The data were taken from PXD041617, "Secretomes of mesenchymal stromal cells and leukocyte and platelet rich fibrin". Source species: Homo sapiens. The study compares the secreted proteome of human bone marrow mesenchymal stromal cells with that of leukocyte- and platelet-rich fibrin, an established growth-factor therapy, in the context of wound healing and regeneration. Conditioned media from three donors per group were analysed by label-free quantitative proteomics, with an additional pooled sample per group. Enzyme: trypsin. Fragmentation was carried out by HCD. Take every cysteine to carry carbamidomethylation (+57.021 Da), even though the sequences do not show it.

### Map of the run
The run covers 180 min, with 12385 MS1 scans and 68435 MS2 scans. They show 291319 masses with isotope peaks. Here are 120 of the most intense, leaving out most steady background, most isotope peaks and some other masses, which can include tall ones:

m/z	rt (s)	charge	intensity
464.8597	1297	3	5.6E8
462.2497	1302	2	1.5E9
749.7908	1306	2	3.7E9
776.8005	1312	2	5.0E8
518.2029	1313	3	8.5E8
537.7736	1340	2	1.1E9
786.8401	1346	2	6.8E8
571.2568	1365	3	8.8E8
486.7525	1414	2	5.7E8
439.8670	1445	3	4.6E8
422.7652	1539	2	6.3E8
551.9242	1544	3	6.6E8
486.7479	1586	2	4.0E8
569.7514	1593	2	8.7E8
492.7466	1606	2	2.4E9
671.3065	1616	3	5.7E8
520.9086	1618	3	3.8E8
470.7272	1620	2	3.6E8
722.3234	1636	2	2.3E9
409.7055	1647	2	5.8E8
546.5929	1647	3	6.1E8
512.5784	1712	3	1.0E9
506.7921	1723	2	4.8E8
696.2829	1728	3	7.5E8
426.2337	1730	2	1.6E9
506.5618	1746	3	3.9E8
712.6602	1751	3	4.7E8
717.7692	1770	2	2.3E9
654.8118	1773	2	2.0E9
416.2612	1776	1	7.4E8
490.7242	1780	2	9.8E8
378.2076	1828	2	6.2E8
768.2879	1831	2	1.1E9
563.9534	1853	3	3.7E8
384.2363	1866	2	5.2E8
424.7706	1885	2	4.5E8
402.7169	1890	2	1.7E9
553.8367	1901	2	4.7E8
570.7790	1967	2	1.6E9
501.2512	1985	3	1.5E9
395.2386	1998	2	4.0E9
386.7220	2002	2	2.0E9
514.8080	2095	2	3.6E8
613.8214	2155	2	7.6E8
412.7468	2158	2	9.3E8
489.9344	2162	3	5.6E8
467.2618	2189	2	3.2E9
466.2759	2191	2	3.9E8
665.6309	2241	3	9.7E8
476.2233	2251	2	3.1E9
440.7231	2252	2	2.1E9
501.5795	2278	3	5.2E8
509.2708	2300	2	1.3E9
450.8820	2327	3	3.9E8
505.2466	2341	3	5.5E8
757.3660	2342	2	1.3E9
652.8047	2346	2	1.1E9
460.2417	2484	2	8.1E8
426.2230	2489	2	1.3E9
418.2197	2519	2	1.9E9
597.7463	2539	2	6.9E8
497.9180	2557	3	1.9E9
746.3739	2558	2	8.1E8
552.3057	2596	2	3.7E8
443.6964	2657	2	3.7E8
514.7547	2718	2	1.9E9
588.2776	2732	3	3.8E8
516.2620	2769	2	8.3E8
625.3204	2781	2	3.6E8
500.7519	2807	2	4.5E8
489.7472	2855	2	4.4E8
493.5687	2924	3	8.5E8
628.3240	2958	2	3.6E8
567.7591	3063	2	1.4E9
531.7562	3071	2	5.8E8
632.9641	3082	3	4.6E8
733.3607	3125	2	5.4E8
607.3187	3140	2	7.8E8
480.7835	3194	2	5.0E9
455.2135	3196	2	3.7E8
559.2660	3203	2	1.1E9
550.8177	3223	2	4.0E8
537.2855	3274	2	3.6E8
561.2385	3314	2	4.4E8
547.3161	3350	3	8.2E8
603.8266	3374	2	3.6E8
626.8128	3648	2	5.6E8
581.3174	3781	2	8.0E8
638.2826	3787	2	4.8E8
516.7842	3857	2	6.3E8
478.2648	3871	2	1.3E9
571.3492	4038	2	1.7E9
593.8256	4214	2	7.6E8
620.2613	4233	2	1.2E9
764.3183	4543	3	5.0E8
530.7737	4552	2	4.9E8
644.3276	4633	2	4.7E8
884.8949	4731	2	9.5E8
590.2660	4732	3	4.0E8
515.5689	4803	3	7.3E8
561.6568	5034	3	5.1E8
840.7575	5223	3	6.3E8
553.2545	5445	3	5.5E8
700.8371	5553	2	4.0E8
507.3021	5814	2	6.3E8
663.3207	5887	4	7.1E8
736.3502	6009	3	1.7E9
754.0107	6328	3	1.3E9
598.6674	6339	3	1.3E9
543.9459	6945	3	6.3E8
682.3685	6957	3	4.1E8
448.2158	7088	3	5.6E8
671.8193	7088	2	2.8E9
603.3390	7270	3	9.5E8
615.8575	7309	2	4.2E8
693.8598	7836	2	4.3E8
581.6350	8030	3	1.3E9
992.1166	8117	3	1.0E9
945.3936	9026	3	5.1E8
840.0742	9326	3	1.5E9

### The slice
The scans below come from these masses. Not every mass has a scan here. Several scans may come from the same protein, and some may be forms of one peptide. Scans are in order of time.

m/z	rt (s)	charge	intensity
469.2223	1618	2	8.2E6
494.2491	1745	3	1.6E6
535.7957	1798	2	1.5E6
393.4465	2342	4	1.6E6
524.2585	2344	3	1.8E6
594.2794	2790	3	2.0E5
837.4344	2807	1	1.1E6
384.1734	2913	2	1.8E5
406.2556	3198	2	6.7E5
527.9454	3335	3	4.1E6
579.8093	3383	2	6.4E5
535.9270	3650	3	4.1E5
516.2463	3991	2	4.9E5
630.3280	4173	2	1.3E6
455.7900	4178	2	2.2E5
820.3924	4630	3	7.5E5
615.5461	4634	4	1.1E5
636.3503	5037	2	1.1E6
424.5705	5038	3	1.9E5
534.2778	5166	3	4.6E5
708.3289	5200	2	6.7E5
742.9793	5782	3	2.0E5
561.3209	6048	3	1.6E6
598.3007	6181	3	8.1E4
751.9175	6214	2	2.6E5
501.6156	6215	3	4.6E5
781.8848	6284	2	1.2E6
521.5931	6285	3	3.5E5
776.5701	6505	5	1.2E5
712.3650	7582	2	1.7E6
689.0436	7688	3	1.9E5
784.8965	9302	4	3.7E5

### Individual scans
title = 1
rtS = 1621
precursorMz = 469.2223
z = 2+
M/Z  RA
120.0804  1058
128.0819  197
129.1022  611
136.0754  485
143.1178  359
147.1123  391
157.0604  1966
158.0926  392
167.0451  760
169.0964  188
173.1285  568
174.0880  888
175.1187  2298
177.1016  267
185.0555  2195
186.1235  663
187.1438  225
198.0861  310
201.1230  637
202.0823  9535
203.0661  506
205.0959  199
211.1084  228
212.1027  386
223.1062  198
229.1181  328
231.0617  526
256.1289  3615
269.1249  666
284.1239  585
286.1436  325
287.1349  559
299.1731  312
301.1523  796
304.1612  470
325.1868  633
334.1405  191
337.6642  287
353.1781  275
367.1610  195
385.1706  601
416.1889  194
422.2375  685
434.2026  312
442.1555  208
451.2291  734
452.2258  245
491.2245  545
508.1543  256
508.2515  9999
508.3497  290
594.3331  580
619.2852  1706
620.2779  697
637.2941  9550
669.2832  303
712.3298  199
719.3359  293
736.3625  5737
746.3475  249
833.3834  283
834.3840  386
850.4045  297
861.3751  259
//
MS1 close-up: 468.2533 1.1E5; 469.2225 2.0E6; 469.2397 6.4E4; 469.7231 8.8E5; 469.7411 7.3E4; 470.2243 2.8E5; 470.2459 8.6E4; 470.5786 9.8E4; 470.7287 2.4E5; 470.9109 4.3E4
Sequence: SNVEGFER
Est. probability: 0.99
Lower-ranked matches: n/a
Source protein: Integrin alpha-IIb (ITGA2B, P08514)
Explained peaks:
175.1187 → y1
304.1612 → y2
451.2291 → y3
508.2515 → y4
637.2941 → y5
736.3625 → y6
850.4045 → y7
202.0823 → b2
301.1523 → b3
158.0926 → y1-NH3
287.1349 → y2-NH3
434.2026 → y3-NH3
491.2245 → y4-NH3
619.2852 → y5-H2O
719.3359 → y6-NH3
833.3834 → y7-NH3
185.0555 → b2-NH3
284.1239 → b3-NH3
174.0880 → a2
177.1016 → int. GF-CO
201.1230 → int. VE-CO
205.0959 → int. GF
211.1084 → int. VE-H2O
229.1181 → int. VE
334.1405 → int. EGF
120.0804 → immonium F

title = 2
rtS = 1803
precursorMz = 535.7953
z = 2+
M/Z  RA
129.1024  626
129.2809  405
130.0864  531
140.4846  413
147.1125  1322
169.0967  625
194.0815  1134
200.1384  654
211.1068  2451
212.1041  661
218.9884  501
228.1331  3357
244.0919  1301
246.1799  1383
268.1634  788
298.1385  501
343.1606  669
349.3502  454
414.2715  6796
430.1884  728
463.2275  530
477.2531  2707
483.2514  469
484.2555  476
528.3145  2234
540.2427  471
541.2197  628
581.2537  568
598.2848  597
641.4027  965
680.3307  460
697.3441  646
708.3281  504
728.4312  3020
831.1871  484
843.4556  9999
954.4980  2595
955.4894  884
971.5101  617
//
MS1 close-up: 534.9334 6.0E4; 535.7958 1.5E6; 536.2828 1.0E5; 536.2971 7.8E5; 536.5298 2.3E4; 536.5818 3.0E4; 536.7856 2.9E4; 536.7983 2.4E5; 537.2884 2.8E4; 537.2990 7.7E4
Sequence: VQDSLNPAVK
Est. probability: 0.99
Lower-ranked matches: n/a
Source protein: Integrin alpha-IIb (ITGA2B, P08514)
Explained peaks:
147.1125 → y1
246.1799 → y2
414.2715 → y4
528.3145 → y5
641.4027 → y6
728.4312 → y7
843.4556 → y8
971.5101 → y9
228.1331 → b2
343.1606 → b3
430.1884 → b4
129.1024 → y1-H2O
130.0864 → y1-NH3
954.4980 → y9-NH3
477.2531 → y9-H2O++
211.1068 → b2-NH3
200.1384 → a2
169.0967 → int. PA
212.1041 → int. NP
244.0919 → int. QD
268.1634 → int. PAV

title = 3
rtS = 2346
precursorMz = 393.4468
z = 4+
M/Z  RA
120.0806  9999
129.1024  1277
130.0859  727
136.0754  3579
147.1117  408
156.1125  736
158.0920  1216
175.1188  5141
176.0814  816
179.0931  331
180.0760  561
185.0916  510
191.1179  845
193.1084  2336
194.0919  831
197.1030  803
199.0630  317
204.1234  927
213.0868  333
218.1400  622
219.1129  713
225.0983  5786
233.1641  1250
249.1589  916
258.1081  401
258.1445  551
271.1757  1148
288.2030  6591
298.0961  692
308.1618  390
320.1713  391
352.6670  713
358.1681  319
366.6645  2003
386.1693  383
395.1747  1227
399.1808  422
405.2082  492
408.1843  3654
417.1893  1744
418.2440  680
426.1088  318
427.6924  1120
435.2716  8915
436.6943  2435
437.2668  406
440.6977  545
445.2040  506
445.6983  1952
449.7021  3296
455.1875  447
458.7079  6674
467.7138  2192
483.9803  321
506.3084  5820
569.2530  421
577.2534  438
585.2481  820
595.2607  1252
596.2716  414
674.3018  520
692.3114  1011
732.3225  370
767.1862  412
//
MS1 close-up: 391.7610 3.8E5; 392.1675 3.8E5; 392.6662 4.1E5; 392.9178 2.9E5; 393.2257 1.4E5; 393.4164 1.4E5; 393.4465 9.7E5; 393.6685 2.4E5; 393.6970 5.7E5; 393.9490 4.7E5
Sequence: HSPICHTTMAFLR
Est. probability: 0.99
Lower-ranked matches: n/a
Source protein: Integrin alpha-IIb (ITGA2B, P08514)
Explained peaks:
175.1188 → y1
288.2030 → y2
435.2716 → y3
218.1400 → y3++
506.3084 → y4
225.0983 → b2
595.2607 → b5
732.3225 → b6
366.6645 → b6++
417.1893 → b7++
467.7138 → b8++
158.0920 → y1-NH3
271.1757 → y2-NH3
418.2440 → y3-NH3
577.2534 → b5-H2O
408.1843 → b7-H2O++
458.7079 → b8-H2O++
197.1030 → a2
185.0916 → int. SP
191.1179 → int. AF-CO
219.1129 → int. AF
298.0961 → int. CH
120.0806 → immonium F

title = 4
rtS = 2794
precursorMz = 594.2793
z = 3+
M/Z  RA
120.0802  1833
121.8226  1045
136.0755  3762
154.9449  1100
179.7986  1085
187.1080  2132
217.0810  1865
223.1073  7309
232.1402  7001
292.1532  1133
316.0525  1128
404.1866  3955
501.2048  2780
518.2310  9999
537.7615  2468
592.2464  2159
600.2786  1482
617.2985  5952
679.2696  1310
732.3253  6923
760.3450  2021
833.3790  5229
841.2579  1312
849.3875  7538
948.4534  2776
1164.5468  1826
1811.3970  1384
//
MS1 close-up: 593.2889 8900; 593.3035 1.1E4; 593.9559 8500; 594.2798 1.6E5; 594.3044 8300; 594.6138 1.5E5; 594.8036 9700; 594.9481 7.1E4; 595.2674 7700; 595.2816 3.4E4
Sequence: SYFGHSVAVTDVNGDGR
Est. probability: 0.99
Lower-ranked matches: n/a
Source protein: Integrin alpha-IIb (ITGA2B, P08514)
Explained peaks:
232.1402 → y2
404.1866 → y4
518.2310 → y5
617.2985 → y6
732.3253 → y7
833.3790 → y8
592.2464 → b5
849.3875 → b8
948.4534 → b9
501.2048 → y5-NH3
600.2786 → y6-NH3
760.3450 → b7-H2O
223.1073 → a2
187.1080 → int. SV
217.0810 → int. TD
120.0802 → immonium F
136.0755 → immonium Y

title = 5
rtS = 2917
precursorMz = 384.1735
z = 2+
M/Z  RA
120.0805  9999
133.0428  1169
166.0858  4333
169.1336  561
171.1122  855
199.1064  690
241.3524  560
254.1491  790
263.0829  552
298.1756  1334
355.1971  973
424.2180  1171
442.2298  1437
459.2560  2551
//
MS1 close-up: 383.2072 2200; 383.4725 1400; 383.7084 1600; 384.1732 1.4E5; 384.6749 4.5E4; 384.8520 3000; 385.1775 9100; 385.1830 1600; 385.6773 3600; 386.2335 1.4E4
Sequence: TPVGSCF
Est. probability: 0.98
Lower-ranked matches: n/a
Source protein: Integrin alpha-IIb (ITGA2B, P08514)
Explained peaks:
166.0858 → y1
199.1064 → b2
298.1756 → b3
355.1971 → b4
442.2298 → b5
424.2180 → b5-H2O
171.1122 → a2
254.1491 → int. PVG
120.0805 → immonium F
133.0428 → immonium C(cam)

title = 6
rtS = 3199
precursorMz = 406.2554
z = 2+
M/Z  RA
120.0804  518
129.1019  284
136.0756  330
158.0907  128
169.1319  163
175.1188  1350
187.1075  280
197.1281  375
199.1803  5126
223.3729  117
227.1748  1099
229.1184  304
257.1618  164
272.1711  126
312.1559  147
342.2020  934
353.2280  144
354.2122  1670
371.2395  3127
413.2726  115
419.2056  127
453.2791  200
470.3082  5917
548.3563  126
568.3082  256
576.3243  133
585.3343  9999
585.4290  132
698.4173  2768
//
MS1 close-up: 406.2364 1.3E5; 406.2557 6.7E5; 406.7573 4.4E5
Sequence: LLDVPVR
Est. probability: 0.99
Lower-ranked matches: n/a
Source protein: Integrin alpha-IIb (ITGA2B, P08514)
Explained peaks:
175.1188 → y1
371.2395 → y3
470.3082 → y4
585.3343 → y5
698.4173 → y6
227.1748 → b2
342.2020 → b3
158.0907 → y1-NH3
257.1618 → y2-NH3
353.2280 → y3-H2O
354.2122 → y3-NH3
453.2791 → y4-NH3
568.3082 → y5-NH3
199.1803 → a2
169.1319 → int. VP-CO
197.1281 → int. VP
229.1184 → int. LD
312.1559 → int. DVP

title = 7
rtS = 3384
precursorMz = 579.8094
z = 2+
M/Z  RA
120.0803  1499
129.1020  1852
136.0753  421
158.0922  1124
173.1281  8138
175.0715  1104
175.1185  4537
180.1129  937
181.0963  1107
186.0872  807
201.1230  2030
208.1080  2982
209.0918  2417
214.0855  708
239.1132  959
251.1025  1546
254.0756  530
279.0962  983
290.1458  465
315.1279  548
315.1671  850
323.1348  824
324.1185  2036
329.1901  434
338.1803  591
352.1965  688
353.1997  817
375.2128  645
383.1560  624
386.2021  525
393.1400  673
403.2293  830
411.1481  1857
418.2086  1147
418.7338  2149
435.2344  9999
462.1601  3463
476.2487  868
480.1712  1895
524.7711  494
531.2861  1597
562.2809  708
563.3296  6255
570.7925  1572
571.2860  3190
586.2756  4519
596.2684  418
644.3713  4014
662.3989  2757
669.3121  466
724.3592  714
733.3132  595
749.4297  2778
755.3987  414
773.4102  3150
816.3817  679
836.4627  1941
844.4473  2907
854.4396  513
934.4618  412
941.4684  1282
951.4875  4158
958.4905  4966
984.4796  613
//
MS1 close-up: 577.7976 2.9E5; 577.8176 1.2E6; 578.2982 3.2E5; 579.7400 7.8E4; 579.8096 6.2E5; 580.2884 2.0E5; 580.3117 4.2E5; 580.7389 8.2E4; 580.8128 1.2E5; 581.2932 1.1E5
Sequence: SLNAELQLDR
Est. probability: 0.99
Lower-ranked matches: n/a
Source protein: Integrin alpha-IIb (ITGA2B, P08514)
Explained peaks:
175.1185 → y1
290.1458 → y2
403.2293 → y3
531.2861 → y4
644.3713 → y5
773.4102 → y6
844.4473 → y7
958.4905 → y8
201.1230 → b2
315.1671 → b3
386.2021 → b4
158.0922 → y1-NH3
755.3987 → y6-H2O
941.4684 → y8-NH3
173.1281 → a2
315.1279 → int. NAE

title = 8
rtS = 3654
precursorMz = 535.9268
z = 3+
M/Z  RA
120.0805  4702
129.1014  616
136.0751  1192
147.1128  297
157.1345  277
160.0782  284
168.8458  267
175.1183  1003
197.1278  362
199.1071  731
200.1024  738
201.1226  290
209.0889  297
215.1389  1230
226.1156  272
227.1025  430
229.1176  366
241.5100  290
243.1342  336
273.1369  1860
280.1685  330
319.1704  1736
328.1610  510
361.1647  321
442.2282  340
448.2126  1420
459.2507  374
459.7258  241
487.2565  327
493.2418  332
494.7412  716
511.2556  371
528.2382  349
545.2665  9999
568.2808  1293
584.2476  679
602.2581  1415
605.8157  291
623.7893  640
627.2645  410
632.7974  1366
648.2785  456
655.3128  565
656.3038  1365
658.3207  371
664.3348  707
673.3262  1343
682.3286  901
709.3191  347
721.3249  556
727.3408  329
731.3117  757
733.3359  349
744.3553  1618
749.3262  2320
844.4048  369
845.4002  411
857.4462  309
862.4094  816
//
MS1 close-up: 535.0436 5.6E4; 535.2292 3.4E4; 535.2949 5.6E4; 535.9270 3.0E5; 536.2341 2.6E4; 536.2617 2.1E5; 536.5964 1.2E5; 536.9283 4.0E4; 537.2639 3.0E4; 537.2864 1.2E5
Sequence: TPVGSCFLAQPESGR
Est. probability: 0.99
Lower-ranked matches: n/a
Source protein: Integrin alpha-IIb (ITGA2B, P08514)
Explained peaks:
175.1183 → y1
319.1704 → y3
448.2126 → y4
545.2665 → y5
273.1369 → y5++
673.3262 → y6
744.3553 → y7
857.4462 → y8
199.1071 → b2
442.2282 → b5
602.2581 → b6
749.3262 → b7
862.4094 → b8
528.2382 → y5-NH3
655.3128 → y6-H2O
656.3038 → y6-NH3
328.1610 → y6-H2O++
727.3408 → y7-NH3
584.2476 → b6-H2O
731.3117 → b7-H2O
844.4048 → b8-H2O
197.1278 → int. PV
200.1024 → int. AQ
226.1156 → int. QP
227.1025 → int. PE
648.2785 → int. PVGSCF
120.0805 → immonium F

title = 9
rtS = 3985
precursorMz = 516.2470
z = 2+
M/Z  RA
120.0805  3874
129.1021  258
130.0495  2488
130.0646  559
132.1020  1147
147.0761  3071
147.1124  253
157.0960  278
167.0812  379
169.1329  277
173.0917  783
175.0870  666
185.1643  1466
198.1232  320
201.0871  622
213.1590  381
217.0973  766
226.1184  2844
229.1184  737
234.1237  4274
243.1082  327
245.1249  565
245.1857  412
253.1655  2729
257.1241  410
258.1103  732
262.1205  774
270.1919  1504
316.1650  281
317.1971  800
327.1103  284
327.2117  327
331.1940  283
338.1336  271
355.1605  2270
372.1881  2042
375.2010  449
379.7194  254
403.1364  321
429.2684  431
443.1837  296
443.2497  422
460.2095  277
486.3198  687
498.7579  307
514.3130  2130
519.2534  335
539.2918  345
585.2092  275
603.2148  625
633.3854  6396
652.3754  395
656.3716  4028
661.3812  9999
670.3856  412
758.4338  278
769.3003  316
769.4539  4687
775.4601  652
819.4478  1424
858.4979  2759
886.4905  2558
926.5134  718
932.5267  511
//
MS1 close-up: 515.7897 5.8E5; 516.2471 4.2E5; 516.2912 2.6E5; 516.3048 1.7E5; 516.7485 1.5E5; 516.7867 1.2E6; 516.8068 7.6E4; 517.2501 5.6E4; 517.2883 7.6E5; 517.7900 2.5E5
Sequence: AEGGQCPSLL
Est. probability: 0.75
Lower-ranked matches: n/a
Source protein: Integrin alpha-IIb (ITGA2B, P08514), if the peptide is right
Explained peaks:
132.1020 → y1
245.1857 → y2
429.2684 → y4
201.0871 → b2
258.1103 → b3
443.1837 → b5
603.2148 → b6
585.2092 → b6-H2O
769.3003 → b8-H2O
173.0917 → a2

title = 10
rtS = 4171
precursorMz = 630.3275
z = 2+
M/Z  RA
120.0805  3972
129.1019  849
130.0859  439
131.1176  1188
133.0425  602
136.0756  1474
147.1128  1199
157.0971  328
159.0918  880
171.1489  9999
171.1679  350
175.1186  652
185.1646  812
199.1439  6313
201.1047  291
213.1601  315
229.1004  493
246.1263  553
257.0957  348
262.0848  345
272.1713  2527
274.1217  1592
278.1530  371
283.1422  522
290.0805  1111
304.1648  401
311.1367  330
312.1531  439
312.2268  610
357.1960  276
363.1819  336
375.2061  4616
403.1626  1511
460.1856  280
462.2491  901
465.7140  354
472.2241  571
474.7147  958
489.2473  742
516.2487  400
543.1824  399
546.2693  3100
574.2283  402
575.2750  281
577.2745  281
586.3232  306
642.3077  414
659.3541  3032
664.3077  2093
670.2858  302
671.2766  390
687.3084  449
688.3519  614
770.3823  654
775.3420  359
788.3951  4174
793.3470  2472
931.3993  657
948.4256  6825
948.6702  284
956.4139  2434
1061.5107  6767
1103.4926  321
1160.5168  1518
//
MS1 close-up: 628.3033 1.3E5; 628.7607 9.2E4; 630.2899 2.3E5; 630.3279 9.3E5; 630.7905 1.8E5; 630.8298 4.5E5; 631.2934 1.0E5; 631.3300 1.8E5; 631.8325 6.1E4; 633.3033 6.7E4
Sequence: VVLCELGNPMK
Est. probability: 0.99
Lower-ranked matches: n/a
Source protein: Integrin alpha-IIb (ITGA2B, P08514)
Explained peaks:
147.1128 → y1
278.1530 → y2
375.2061 → y3
489.2473 → y4
546.2693 → y5
659.3541 → y6
788.3951 → y7
948.4256 → y8
474.7147 → y8++
1061.5107 → y9
199.1439 → b2
312.2268 → b3
129.1019 → y1-H2O
130.0859 → y1-NH3
357.1960 → y3-H2O
472.2241 → y4-NH3
770.3823 → y7-H2O
931.3993 → y8-NH3
465.7140 → y8-H2O++
171.1489 → a2
185.1646 → int. VL-CO
201.1047 → int. PM-CO
213.1601 → int. VL
229.1004 → int. PM
246.1263 → int. LC-CO
262.0848 → int. CE-CO
274.1217 → int. LC
290.0805 → int. CE
403.1626 → int. LCE
460.1856 → int. CELG
516.2487 → int. LCEL
133.0425 → immonium C(cam)
Further peaks fit a co-eluting peptide: VGFYESDVMGR, charge 2, m/z 630.29; its peaks: b2 157.0971, y1 175.1186, b3 304.1648, y3 363.1819, y4 462.2491, y5 577.2745, y6 664.3077, y7 793.3470, y8 956.4139

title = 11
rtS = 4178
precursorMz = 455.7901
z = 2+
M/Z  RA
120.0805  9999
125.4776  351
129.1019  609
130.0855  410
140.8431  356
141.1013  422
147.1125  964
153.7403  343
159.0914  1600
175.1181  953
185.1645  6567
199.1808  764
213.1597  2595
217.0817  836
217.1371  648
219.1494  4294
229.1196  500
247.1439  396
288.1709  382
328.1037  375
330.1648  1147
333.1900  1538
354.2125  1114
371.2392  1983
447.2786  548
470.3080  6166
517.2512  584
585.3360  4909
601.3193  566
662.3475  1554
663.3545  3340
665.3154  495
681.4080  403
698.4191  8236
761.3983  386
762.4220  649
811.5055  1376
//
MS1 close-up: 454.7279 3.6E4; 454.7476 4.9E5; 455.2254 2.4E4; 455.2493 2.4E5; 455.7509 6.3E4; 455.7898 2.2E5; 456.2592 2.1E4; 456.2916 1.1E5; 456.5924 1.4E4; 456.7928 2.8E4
Relative to scan 6, the neutral mass is about 99.07 Da heavier. Recurring here: scan 6's y1, y3, y4, y5 and y6.
Sequence: VLLDVPVR
Est. probability: 0.99
Lower-ranked matches: n/a
Source protein: Integrin alpha-IIb (ITGA2B, P08514)
Explained peaks:
175.1181 → y1
371.2392 → y3
470.3080 → y4
585.3360 → y5
698.4191 → y6
811.5055 → y7
213.1597 → b2
354.2125 → y3-NH3
185.1645 → a2
447.2786 → parent-NH3++
229.1196 → int. LD

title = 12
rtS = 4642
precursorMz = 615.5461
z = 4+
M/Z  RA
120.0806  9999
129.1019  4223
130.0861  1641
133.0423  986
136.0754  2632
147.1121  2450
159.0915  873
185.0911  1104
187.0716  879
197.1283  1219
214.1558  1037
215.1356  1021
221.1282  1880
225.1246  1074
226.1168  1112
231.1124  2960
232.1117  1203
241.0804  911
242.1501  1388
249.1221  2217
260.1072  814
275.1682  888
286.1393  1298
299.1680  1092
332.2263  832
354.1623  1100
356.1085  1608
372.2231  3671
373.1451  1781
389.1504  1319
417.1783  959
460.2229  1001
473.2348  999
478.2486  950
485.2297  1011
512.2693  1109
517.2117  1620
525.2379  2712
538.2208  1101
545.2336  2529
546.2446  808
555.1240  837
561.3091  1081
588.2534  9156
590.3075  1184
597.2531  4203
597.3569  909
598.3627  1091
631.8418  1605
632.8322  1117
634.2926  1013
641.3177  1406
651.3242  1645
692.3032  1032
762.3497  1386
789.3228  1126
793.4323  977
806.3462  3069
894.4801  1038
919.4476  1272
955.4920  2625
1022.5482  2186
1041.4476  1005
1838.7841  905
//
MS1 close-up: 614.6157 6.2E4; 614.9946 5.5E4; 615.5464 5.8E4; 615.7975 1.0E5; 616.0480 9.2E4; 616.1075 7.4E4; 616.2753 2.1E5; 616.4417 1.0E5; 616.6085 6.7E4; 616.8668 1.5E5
Sequence: TPVSCFNIQMCVGATGHNIPQK
Est. probability: 0.99
Lower-ranked matches: n/a
Source protein: Integrin alpha-IIb (ITGA2B, P08514)
Explained peaks:
147.1121 → y1
275.1682 → y2
372.2231 → y3
793.4323 → y7
894.4801 → y8
1022.5482 → y10
561.3091 → y11++
641.3177 → y12++
545.2336 → b5
692.3032 → b6
806.3462 → b7
919.4476 → b8
129.1019 → y1-H2O
130.0861 → y1-NH3
762.3497 → y14-NH3++
789.3228 → b7-NH3
120.0806 → immonium F
133.0423 → immonium C(cam)

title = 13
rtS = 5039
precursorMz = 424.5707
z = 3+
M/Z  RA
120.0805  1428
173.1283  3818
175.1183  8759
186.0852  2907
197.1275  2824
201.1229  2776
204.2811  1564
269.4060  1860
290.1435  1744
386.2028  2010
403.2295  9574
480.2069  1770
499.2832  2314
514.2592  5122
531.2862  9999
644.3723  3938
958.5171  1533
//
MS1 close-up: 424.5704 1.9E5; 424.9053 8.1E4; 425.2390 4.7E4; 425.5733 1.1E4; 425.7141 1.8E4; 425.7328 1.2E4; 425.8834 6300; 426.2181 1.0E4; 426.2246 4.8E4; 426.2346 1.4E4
Compared with scan 7, this peptide measures about 113.09 Da heavier. The peaks in common include that scan's y1, y2, y3, y4 and y5. Moved by the same mass: that scan's b4 to 499.2832 (b5 here).
Sequence: LSLNAELQLDR
Est. probability: 0.99
Lower-ranked matches: n/a
Source protein: Integrin alpha-IIb (ITGA2B, P08514)
Explained peaks:
175.1183 → y1
290.1435 → y2
403.2295 → y3
531.2862 → y4
644.3723 → y5
201.1229 → b2
499.2832 → b5
386.2028 → y3-NH3
514.2592 → y4-NH3
173.1283 → a2
186.0852 → int. NA

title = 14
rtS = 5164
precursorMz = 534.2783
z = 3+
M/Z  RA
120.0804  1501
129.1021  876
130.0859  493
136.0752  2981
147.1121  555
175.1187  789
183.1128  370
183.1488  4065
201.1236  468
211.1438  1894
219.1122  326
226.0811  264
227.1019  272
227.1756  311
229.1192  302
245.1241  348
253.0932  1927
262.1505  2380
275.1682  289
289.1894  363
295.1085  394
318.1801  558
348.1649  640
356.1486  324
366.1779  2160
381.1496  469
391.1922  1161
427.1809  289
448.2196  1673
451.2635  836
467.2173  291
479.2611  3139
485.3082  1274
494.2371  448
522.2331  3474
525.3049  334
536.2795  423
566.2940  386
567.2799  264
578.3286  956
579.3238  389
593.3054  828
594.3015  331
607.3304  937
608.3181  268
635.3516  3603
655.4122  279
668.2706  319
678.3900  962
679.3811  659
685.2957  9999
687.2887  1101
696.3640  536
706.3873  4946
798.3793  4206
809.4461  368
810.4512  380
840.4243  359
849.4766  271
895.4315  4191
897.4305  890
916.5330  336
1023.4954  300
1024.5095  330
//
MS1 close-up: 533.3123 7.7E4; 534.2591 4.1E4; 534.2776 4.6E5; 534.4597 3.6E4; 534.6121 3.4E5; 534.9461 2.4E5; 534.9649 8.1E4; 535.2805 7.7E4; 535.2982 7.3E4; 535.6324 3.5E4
Sequence: HDLLVGAPLYMESR
Est. probability: 0.99
Lower-ranked matches: n/a
Source protein: Integrin alpha-IIb (ITGA2B, P08514)
Explained peaks:
175.1187 → y1
262.1505 → y2
391.1922 → y3
522.2331 → y4
685.2957 → y5
798.3793 → y6
895.4315 → y7
448.2196 → y7++
1023.4954 → y9
253.0932 → b2
366.1779 → b3
479.2611 → b4
578.3286 → b5
635.3516 → b6
318.1801 → b6++
706.3873 → b7
245.1241 → y2-NH3
668.2706 → y5-NH3
348.1649 → b3-H2O
451.2635 → a4
678.3900 → a7
183.1488 → int. PL-CO
201.1236 → int. DL-CO
211.1438 → int. PL
227.1756 → int. LL
229.1192 → int. DL
295.1085 → int. YM
136.0752 → immonium Y

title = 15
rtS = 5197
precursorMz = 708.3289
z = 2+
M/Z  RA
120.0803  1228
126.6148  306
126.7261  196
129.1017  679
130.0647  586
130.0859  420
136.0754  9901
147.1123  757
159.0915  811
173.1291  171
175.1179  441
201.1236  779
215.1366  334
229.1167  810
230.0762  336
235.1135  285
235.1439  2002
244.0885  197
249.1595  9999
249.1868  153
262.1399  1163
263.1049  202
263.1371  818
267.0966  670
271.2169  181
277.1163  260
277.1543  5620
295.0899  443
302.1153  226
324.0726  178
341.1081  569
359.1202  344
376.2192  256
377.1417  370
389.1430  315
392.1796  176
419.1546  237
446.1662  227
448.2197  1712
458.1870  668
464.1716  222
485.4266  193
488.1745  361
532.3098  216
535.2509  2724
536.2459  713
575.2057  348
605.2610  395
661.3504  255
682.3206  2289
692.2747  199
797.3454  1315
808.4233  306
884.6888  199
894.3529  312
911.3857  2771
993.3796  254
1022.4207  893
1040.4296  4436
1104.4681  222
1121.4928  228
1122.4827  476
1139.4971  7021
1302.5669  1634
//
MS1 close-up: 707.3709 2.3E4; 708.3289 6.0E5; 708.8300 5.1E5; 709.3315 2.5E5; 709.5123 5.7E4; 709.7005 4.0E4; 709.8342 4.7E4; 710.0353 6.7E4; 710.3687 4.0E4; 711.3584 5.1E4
Sequence: IYVENDFSWDK
Est. probability: 0.99
Lower-ranked matches: n/a
Source protein: Integrin alpha-IIb (ITGA2B, P08514)
Explained peaks:
147.1123 → y1
262.1399 → y2
448.2197 → y3
535.2509 → y4
682.3206 → y5
797.3454 → y6
911.3857 → y7
1040.4296 → y8
1139.4971 → y9
1302.5669 → y10
277.1543 → b2
376.2192 → b3
129.1017 → y1-H2O
130.0859 → y1-NH3
894.3529 → y7-NH3
1022.4207 → y8-H2O
1121.4928 → y9-H2O
1122.4827 → y9-NH3
249.1595 → a2
201.1236 → int. VE-CO
229.1167 → int. VE
230.0762 → int. ND
235.1439 → int. YV-CO
263.1371 → int. YV
302.1153 → int. WD
341.1081 → int. END-H2O
359.1202 → int. END
389.1430 → int. SWD
392.1796 → int. YVE
458.1870 → int. VEND
120.0803 → immonium F
136.0754 → immonium Y
159.0915 → immonium W

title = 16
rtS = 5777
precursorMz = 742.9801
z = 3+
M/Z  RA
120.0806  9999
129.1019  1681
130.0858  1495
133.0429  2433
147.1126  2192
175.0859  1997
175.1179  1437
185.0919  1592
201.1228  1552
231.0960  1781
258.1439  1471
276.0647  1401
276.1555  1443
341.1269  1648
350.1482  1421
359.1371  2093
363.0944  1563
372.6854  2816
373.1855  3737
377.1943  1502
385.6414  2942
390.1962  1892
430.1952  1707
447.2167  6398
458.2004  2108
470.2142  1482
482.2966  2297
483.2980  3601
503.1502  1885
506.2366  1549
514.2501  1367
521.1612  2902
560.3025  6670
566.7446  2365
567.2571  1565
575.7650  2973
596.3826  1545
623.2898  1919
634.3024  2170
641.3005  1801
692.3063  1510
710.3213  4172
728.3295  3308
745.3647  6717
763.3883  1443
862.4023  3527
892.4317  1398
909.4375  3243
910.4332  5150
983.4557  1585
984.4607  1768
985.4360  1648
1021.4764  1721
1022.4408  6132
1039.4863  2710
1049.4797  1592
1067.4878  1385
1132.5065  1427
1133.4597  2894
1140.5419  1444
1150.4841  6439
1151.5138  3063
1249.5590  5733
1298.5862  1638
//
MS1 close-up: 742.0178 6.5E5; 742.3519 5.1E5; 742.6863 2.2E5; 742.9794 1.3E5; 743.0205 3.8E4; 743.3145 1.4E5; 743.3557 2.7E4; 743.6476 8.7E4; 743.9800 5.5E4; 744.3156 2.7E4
Sequence: SCDSAPCTVVQCDLQEMAR
Est. probability: 0.99
Lower-ranked matches: n/a
Source protein: Integrin alpha-IIb (ITGA2B, P08514)
Explained peaks:
175.1179 → y1
377.1943 → y3
506.2366 → y4
862.4023 → y7
1022.4408 → y8
1150.4841 → y9
1249.5590 → y10
363.0944 → b3
521.1612 → b5
1133.4597 → y9-NH3
566.7446 → y9-H2O++
503.1502 → b5-H2O
341.1269 → int. PCT-H2O
359.1371 → int. PCT
458.2004 → int. PCTV
133.0429 → immonium C(cam)

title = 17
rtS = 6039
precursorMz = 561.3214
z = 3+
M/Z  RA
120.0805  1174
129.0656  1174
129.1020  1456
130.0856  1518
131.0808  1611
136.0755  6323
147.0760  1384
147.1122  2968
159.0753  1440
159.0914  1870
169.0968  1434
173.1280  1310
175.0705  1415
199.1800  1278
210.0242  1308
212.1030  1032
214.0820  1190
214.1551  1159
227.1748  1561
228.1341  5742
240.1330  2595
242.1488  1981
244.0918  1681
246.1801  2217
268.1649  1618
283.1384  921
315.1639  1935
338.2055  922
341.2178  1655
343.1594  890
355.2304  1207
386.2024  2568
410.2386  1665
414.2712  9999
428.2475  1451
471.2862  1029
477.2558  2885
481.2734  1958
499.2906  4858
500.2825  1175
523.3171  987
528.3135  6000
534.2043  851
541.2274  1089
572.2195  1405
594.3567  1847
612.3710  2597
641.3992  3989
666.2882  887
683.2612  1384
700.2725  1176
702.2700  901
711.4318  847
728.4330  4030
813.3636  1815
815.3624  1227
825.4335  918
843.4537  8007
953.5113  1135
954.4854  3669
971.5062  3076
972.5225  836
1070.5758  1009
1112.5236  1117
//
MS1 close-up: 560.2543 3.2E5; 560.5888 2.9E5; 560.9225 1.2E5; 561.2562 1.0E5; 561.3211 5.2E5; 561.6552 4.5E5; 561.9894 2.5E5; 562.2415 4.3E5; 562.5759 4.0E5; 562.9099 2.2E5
Relative to scan 2, this peptide measures about 611.37 Da heavier. Shared peaks include scan 2's y1, y2, y4, y5, y6, y7, y8 and y9.
Sequence: ASVQLLVQDSLNPAVK
Est. probability: 0.99
Lower-ranked matches: n/a
Source protein: Integrin alpha-IIb (ITGA2B, P08514)
Explained peaks:
147.1122 → y1
246.1801 → y2
414.2712 → y4
528.3135 → y5
641.3992 → y6
728.4330 → y7
843.4537 → y8
971.5062 → y9
1070.5758 → y10
159.0753 → b2
386.2024 → b4
499.2906 → b5
612.3710 → b6
711.4318 → b7
129.1020 → y1-H2O
130.0856 → y1-NH3
825.4335 → y8-H2O
953.5113 → y9-H2O
954.4854 → y9-NH3
477.2558 → y9-H2O++
240.1330 → b3-H2O
481.2734 → b5-H2O
594.3567 → b6-H2O
131.0808 → a2
169.0968 → int. PA
199.1800 → int. LL-CO
212.1030 → int. NP
214.1551 → int. QL-CO
227.1748 → int. LL
228.1341 → int. VQ
242.1488 → int. QL
244.0918 → int. QD
268.1649 → int. PAV
283.1384 → int. NPA
315.1639 → int. SVQ
341.2178 → int. VQL
343.1594 → int. VQD
355.2304 → int. QLL
428.2475 → int. SVQL

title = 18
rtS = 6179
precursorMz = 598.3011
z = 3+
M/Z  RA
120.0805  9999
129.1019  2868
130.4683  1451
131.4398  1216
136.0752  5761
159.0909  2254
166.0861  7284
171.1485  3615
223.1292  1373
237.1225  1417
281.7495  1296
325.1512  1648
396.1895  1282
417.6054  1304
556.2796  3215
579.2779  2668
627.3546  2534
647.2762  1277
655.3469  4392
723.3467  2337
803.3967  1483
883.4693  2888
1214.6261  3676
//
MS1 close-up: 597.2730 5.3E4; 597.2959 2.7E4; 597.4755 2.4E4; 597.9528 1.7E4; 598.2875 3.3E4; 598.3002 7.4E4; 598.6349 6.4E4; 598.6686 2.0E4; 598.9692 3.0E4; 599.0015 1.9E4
Sequence: SRPSQVLDSPFPTGSAF
Est. probability: 0.90
Lower-ranked matches: n/a
Source protein: Integrin alpha-IIb (ITGA2B, P08514)
Explained peaks:
166.0861 → y1
237.1225 → y2
579.2779 → y6
556.2796 → b5
655.3469 → b6
883.4693 → b8
1214.6261 → b11
627.3546 → a6
120.0805 → immonium F

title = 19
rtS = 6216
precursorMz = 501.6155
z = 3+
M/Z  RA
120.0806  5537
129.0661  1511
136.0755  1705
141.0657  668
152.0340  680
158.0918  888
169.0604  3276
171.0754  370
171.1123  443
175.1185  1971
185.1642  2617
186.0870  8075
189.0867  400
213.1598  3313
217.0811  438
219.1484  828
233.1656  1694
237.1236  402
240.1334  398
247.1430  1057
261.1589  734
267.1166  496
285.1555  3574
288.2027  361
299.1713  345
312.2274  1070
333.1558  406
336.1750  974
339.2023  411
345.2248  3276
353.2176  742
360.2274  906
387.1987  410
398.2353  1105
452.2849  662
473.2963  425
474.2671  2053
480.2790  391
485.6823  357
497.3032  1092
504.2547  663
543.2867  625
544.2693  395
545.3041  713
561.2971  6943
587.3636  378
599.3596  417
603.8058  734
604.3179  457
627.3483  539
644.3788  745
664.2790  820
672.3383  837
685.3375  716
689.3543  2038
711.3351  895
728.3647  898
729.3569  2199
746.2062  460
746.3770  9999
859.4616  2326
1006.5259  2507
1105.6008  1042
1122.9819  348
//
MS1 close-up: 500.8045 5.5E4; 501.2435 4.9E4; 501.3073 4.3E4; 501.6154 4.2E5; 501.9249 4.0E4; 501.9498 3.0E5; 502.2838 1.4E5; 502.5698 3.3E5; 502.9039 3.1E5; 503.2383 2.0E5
Sequence: GQVLVFLGQSEGLR
Est. probability: 0.99
Lower-ranked matches: n/a
Source protein: Integrin alpha-IIb (ITGA2B, P08514)
Explained peaks:
175.1185 → y1
288.2027 → y2
345.2248 → y3
474.2671 → y4
561.2971 → y5
689.3543 → y6
746.3770 → y7
859.4616 → y8
1006.5259 → y9
1105.6008 → y10
186.0870 → b2
285.1555 → b3
398.2353 → b4
497.3032 → b5
644.3788 → b6
543.2867 → y5-H2O
544.2693 → y5-NH3
672.3383 → y6-NH3
336.1750 → y6-H2O++
728.3647 → y7-H2O
729.3569 → y7-NH3
169.0604 → b2-NH3
480.2790 → b5-NH3
627.3483 → b6-NH3
158.0918 → a2
171.1123 → int. LG
185.1642 → int. VL-CO
189.0867 → int. SE-CO
213.1598 → int. VL
217.0811 → int. SE
219.1484 → int. VF-CO
233.1656 → int. FL-CO
247.1430 → int. VF
261.1589 → int. FL
299.1713 → int. LGQ
312.2274 → int. VLV
360.2274 → int. LVF
120.0806 → immonium F

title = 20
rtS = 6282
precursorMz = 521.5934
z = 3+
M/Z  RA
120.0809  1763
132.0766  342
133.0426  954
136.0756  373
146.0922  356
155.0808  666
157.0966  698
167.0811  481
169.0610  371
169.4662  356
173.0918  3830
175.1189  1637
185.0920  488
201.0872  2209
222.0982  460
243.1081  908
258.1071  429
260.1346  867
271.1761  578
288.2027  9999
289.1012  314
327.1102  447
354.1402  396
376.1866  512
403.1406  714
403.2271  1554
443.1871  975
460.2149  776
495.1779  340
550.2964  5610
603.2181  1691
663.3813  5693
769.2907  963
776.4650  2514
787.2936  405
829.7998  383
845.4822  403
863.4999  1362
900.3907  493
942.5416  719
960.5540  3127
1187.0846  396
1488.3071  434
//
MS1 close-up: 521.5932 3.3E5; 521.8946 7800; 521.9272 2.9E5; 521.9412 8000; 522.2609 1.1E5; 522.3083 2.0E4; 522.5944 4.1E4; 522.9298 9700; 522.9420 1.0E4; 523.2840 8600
Sequence: AEGGQCPSLLFDLR
Est. probability: 0.99
Lower-ranked matches: n/a
Source protein: Integrin alpha-IIb (ITGA2B, P08514)
Explained peaks:
175.1189 → y1
288.2027 → y2
403.2271 → y3
550.2964 → y4
663.3813 → y5
776.4650 → y6
863.4999 → y7
960.5540 → y8
201.0872 → b2
258.1071 → b3
443.1871 → b5
603.2181 → b6
787.2936 → b8
900.3907 → b9
271.1761 → y2-NH3
845.4822 → y7-H2O
942.5416 → y8-H2O
769.2907 → b8-H2O
173.0918 → a2
157.0966 → int. PS-CO
167.0811 → int. PS-H2O
185.0920 → int. PS
243.1081 → int. GGQ
376.1866 → int. LFD
403.1406 → int. GGQC
120.0809 → immonium F
133.0426 → immonium C(cam)

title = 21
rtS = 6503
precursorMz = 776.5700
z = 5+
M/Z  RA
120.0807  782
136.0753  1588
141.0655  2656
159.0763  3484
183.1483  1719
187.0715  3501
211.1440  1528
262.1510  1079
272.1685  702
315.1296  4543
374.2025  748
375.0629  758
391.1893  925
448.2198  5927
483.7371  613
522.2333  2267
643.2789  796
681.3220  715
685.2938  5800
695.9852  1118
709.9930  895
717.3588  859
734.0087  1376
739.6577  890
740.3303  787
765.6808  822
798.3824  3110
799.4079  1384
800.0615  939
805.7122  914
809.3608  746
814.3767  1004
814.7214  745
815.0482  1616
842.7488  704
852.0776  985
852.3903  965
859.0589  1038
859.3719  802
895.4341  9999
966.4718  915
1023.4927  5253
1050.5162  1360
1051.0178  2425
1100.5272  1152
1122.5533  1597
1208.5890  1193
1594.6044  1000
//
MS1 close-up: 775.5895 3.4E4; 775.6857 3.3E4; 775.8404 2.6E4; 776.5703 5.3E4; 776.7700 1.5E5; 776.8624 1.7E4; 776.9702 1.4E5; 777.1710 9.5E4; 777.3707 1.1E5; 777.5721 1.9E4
Against scan 14, this peptide measures about 2278.00 Da heavier. Recurring here: scan 14's y2, y3, y4, y5, y6, y7, y7++ and y9.
Sequence: GEQMASYFGHSVAVTDVNGDGRHDLLVGAPLYMESR
Est. probability: 0.90
Lower-ranked matches: n/a
Source protein: Integrin alpha-IIb (ITGA2B, P08514)
Explained peaks:
262.1510 → y2
391.1893 → y3
522.2333 → y4
685.2938 → y5
798.3824 → y6
895.4341 → y7
448.2198 → y7++
966.4718 → y8
483.7371 → y8++
1023.4927 → y9
1122.5533 → y10
1050.5162 → y19++
187.0715 → b2
315.1296 → b3
159.0763 → a2
183.1483 → int. PL-CO
211.1440 → int. PL
120.0807 → immonium F
136.0753 → immonium Y
1051.0178 → y19++ 13C

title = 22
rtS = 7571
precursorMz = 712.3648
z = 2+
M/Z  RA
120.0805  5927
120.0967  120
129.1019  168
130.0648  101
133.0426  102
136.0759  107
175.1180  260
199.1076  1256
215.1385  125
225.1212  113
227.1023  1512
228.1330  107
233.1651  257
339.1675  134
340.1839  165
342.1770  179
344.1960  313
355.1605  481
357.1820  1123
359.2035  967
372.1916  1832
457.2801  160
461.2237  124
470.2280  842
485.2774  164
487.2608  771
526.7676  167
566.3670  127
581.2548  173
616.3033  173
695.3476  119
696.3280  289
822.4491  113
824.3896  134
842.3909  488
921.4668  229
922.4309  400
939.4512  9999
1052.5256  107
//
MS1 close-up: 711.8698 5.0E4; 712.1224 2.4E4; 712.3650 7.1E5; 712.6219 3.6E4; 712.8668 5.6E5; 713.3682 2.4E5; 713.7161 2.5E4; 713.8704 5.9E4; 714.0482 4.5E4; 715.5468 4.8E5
Sequence: [-17.0265]-QIFLPEPEQPSR
Est. probability: 0.99
Lower-ranked matches: n/a
Source protein: Integrin alpha-IIb (ITGA2B, P08514)
Explained peaks:
175.1180 → y1
359.2035 → y3
487.2608 → y4
616.3033 → y5
357.1820 → y6++
842.3909 → y7
939.4512 → y8
470.2280 → y8++
1052.5256 → y9
526.7676 → y9++
225.1212 → b2
372.1916 → b3
485.2774 → b4
342.1770 → y3-NH3
695.3476 → y6-H2O
696.3280 → y6-NH3
824.3896 → y7-H2O
922.4309 → y8-NH3
461.2237 → y8-H2O++
355.1605 → b3-NH3
344.1960 → a3
457.2801 → a4
199.1076 → int. PE-CO
227.1023 → int. PE
340.1839 → int. LPE
581.2548 → int. PEPEQ
120.0805 → immonium F

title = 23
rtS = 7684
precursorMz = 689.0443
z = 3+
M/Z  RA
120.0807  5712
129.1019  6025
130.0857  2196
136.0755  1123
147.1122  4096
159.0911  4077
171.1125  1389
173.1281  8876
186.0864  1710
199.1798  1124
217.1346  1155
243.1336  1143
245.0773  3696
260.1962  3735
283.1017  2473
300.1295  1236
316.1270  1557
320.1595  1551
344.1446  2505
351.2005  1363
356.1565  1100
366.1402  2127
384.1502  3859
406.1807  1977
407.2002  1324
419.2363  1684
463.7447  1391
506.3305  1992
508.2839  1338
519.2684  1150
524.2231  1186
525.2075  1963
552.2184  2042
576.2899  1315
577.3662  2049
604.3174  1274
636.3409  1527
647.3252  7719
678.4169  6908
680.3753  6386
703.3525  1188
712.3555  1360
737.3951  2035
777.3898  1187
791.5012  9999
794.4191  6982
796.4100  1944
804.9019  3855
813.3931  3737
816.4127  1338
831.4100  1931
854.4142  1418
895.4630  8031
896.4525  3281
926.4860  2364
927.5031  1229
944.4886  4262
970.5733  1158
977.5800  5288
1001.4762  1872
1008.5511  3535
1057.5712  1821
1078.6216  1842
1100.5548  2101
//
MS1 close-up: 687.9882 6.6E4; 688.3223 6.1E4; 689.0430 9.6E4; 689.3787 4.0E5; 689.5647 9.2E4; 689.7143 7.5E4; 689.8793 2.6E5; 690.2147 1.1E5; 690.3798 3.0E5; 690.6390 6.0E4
Sequence: [+43.0058]-GPHALGAPSLLLTGTQLYGR
Est. probability: 0.55
Lower-ranked matches: n/a
Source protein: Integrin alpha-IIb (ITGA2B, P08514), if the peptide is right
Explained peaks:
508.2839 → y4
636.3409 → y5
737.3951 → y6
794.4191 → y7
895.4630 → y8
1008.5511 → y9
406.1807 → b4
519.2684 → b5
576.2899 → b6
647.3252 → b7
831.4100 → b9
944.4886 → b10
1057.5712 → b11
777.3898 → y7-NH3
813.3931 → b9-H2O
407.2002 → b9-H2O++
926.4860 → b10-H2O
463.7447 → b10-H2O++
419.2363 → int. PHAL
136.0755 → immonium Y

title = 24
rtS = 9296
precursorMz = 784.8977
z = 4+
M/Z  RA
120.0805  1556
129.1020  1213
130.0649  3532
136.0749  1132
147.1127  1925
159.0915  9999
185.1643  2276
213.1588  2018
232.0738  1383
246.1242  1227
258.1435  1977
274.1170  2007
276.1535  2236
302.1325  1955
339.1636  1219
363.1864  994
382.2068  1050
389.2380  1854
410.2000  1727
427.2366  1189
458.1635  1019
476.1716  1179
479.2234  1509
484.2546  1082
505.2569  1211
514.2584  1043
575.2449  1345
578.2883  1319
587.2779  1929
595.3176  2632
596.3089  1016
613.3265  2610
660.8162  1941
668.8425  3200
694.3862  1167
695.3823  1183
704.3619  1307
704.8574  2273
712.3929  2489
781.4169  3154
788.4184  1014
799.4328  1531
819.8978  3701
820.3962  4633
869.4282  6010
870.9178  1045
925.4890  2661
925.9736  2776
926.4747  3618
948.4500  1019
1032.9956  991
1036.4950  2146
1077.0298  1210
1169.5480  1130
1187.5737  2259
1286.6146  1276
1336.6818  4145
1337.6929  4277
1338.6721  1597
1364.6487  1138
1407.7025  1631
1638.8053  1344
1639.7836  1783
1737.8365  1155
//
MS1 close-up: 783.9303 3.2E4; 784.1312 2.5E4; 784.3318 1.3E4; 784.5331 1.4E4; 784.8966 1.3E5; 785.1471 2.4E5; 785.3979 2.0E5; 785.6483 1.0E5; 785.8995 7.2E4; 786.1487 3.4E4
Sequence: QGLGASVVSWSDVIVACAPWQHWNVLEK
Est. probability: 0.99
Lower-ranked matches: n/a
Source protein: Integrin alpha-IIb (ITGA2B, P08514)
Explained peaks:
147.1127 → y1
276.1535 → y2
389.2380 → y3
788.4184 → y6
925.4890 → y7
1336.6818 → y10
668.8425 → y10++
1407.7025 → y11
704.3619 → y11++
1638.8053 → y13
819.8978 → y13++
1737.8365 → y14
869.4282 → y14++
925.9736 → y15++
427.2366 → b5
514.2584 → b6
613.3265 → b7
712.3929 → b8
799.4328 → b9
1187.5737 → b12
1286.6146 → b13
129.1020 → y1-H2O
258.1435 → y2-H2O
339.1636 → b4-NH3
410.2000 → b5-NH3
595.3176 → b7-H2O
596.3089 → b7-NH3
694.3862 → b8-H2O
695.3823 → b8-NH3
781.4169 → b9-H2O
1169.5480 → b12-H2O
185.1643 → int. VI-CO
213.1588 → int. VI
232.0738 → int. AC
246.1242 → int. SW-CO
274.1170 → int. SW
302.1325 → int. SDV
159.0915 → immonium W
820.3962 → y13++ 13C
926.4747 → y15++ 13C
1337.6929 → y10 13C

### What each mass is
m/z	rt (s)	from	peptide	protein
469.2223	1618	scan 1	SNVEGFER	ITGA2B
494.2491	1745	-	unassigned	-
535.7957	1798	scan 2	VQDSLNPAVK	ITGA2B
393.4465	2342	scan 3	HSPICHTTMAFLR	ITGA2B
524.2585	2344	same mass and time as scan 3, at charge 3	HSPICHTTMAFLR	ITGA2B
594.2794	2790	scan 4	SYFGHSVAVTDVNGDGR	ITGA2B
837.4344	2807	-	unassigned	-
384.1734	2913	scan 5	TPVGSCF	ITGA2B
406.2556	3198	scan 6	LLDVPVR	ITGA2B
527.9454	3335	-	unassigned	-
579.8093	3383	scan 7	SLNAELQLDR	ITGA2B
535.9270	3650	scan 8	TPVGSCFLAQPESGR	ITGA2B
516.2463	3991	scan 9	AEGGQCPSLL (uncertain)	ITGA2B, if the peptide is right
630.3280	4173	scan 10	VVLCELGNPMK	ITGA2B
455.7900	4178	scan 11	VLLDVPVR	ITGA2B
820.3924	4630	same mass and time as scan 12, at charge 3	TPVSCFNIQMCVGATGHNIPQK	ITGA2B
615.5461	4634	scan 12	TPVSCFNIQMCVGATGHNIPQK	ITGA2B
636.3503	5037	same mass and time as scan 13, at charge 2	LSLNAELQLDR	ITGA2B
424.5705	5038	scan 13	LSLNAELQLDR	ITGA2B
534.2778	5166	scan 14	HDLLVGAPLYMESR	ITGA2B
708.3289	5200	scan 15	IYVENDFSWDK	ITGA2B
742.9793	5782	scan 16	SCDSAPCTVVQCDLQEMAR	ITGA2B
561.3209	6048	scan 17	ASVQLLVQDSLNPAVK	ITGA2B
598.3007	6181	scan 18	SRPSQVLDSPFPTGSAF	ITGA2B
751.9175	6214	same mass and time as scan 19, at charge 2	GQVLVFLGQSEGLR	ITGA2B
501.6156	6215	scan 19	GQVLVFLGQSEGLR	ITGA2B
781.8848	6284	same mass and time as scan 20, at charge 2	AEGGQCPSLLFDLR	ITGA2B
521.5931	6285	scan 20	AEGGQCPSLLFDLR	ITGA2B
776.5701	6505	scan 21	GEQMASYFGHSVAVTDVNGDGRHDLLVGAPLYMESR	ITGA2B
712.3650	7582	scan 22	[-17.0265]-QIFLPEPEQPSR	ITGA2B
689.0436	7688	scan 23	[+43.0058]-GPHALGAPSLLLTGTQLYGR (uncertain)	ITGA2B, if the peptide is right
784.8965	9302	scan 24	QGLGASVVSWSDVIVACAPWQHWNVLEK	ITGA2B

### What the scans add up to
- Scans 1, 2, 3, 4, 5, 6, 7, 8, 10, 11, 12, 13, 14, 15, 16, 17, 18, 19, 20, 21, 22 and 24: 22 peptides of Integrin alpha-IIb (ITGA2B, P08514). These scans cover residues 91-104, 122-149, 156-170, 185-195, 313-348, 418-448, 487-502, 511-543, 572-584, 695-702, 715-725, 767-774, 891-902 and 910-928 of its 1039 residues. Scans 9 and 23 may belong here too.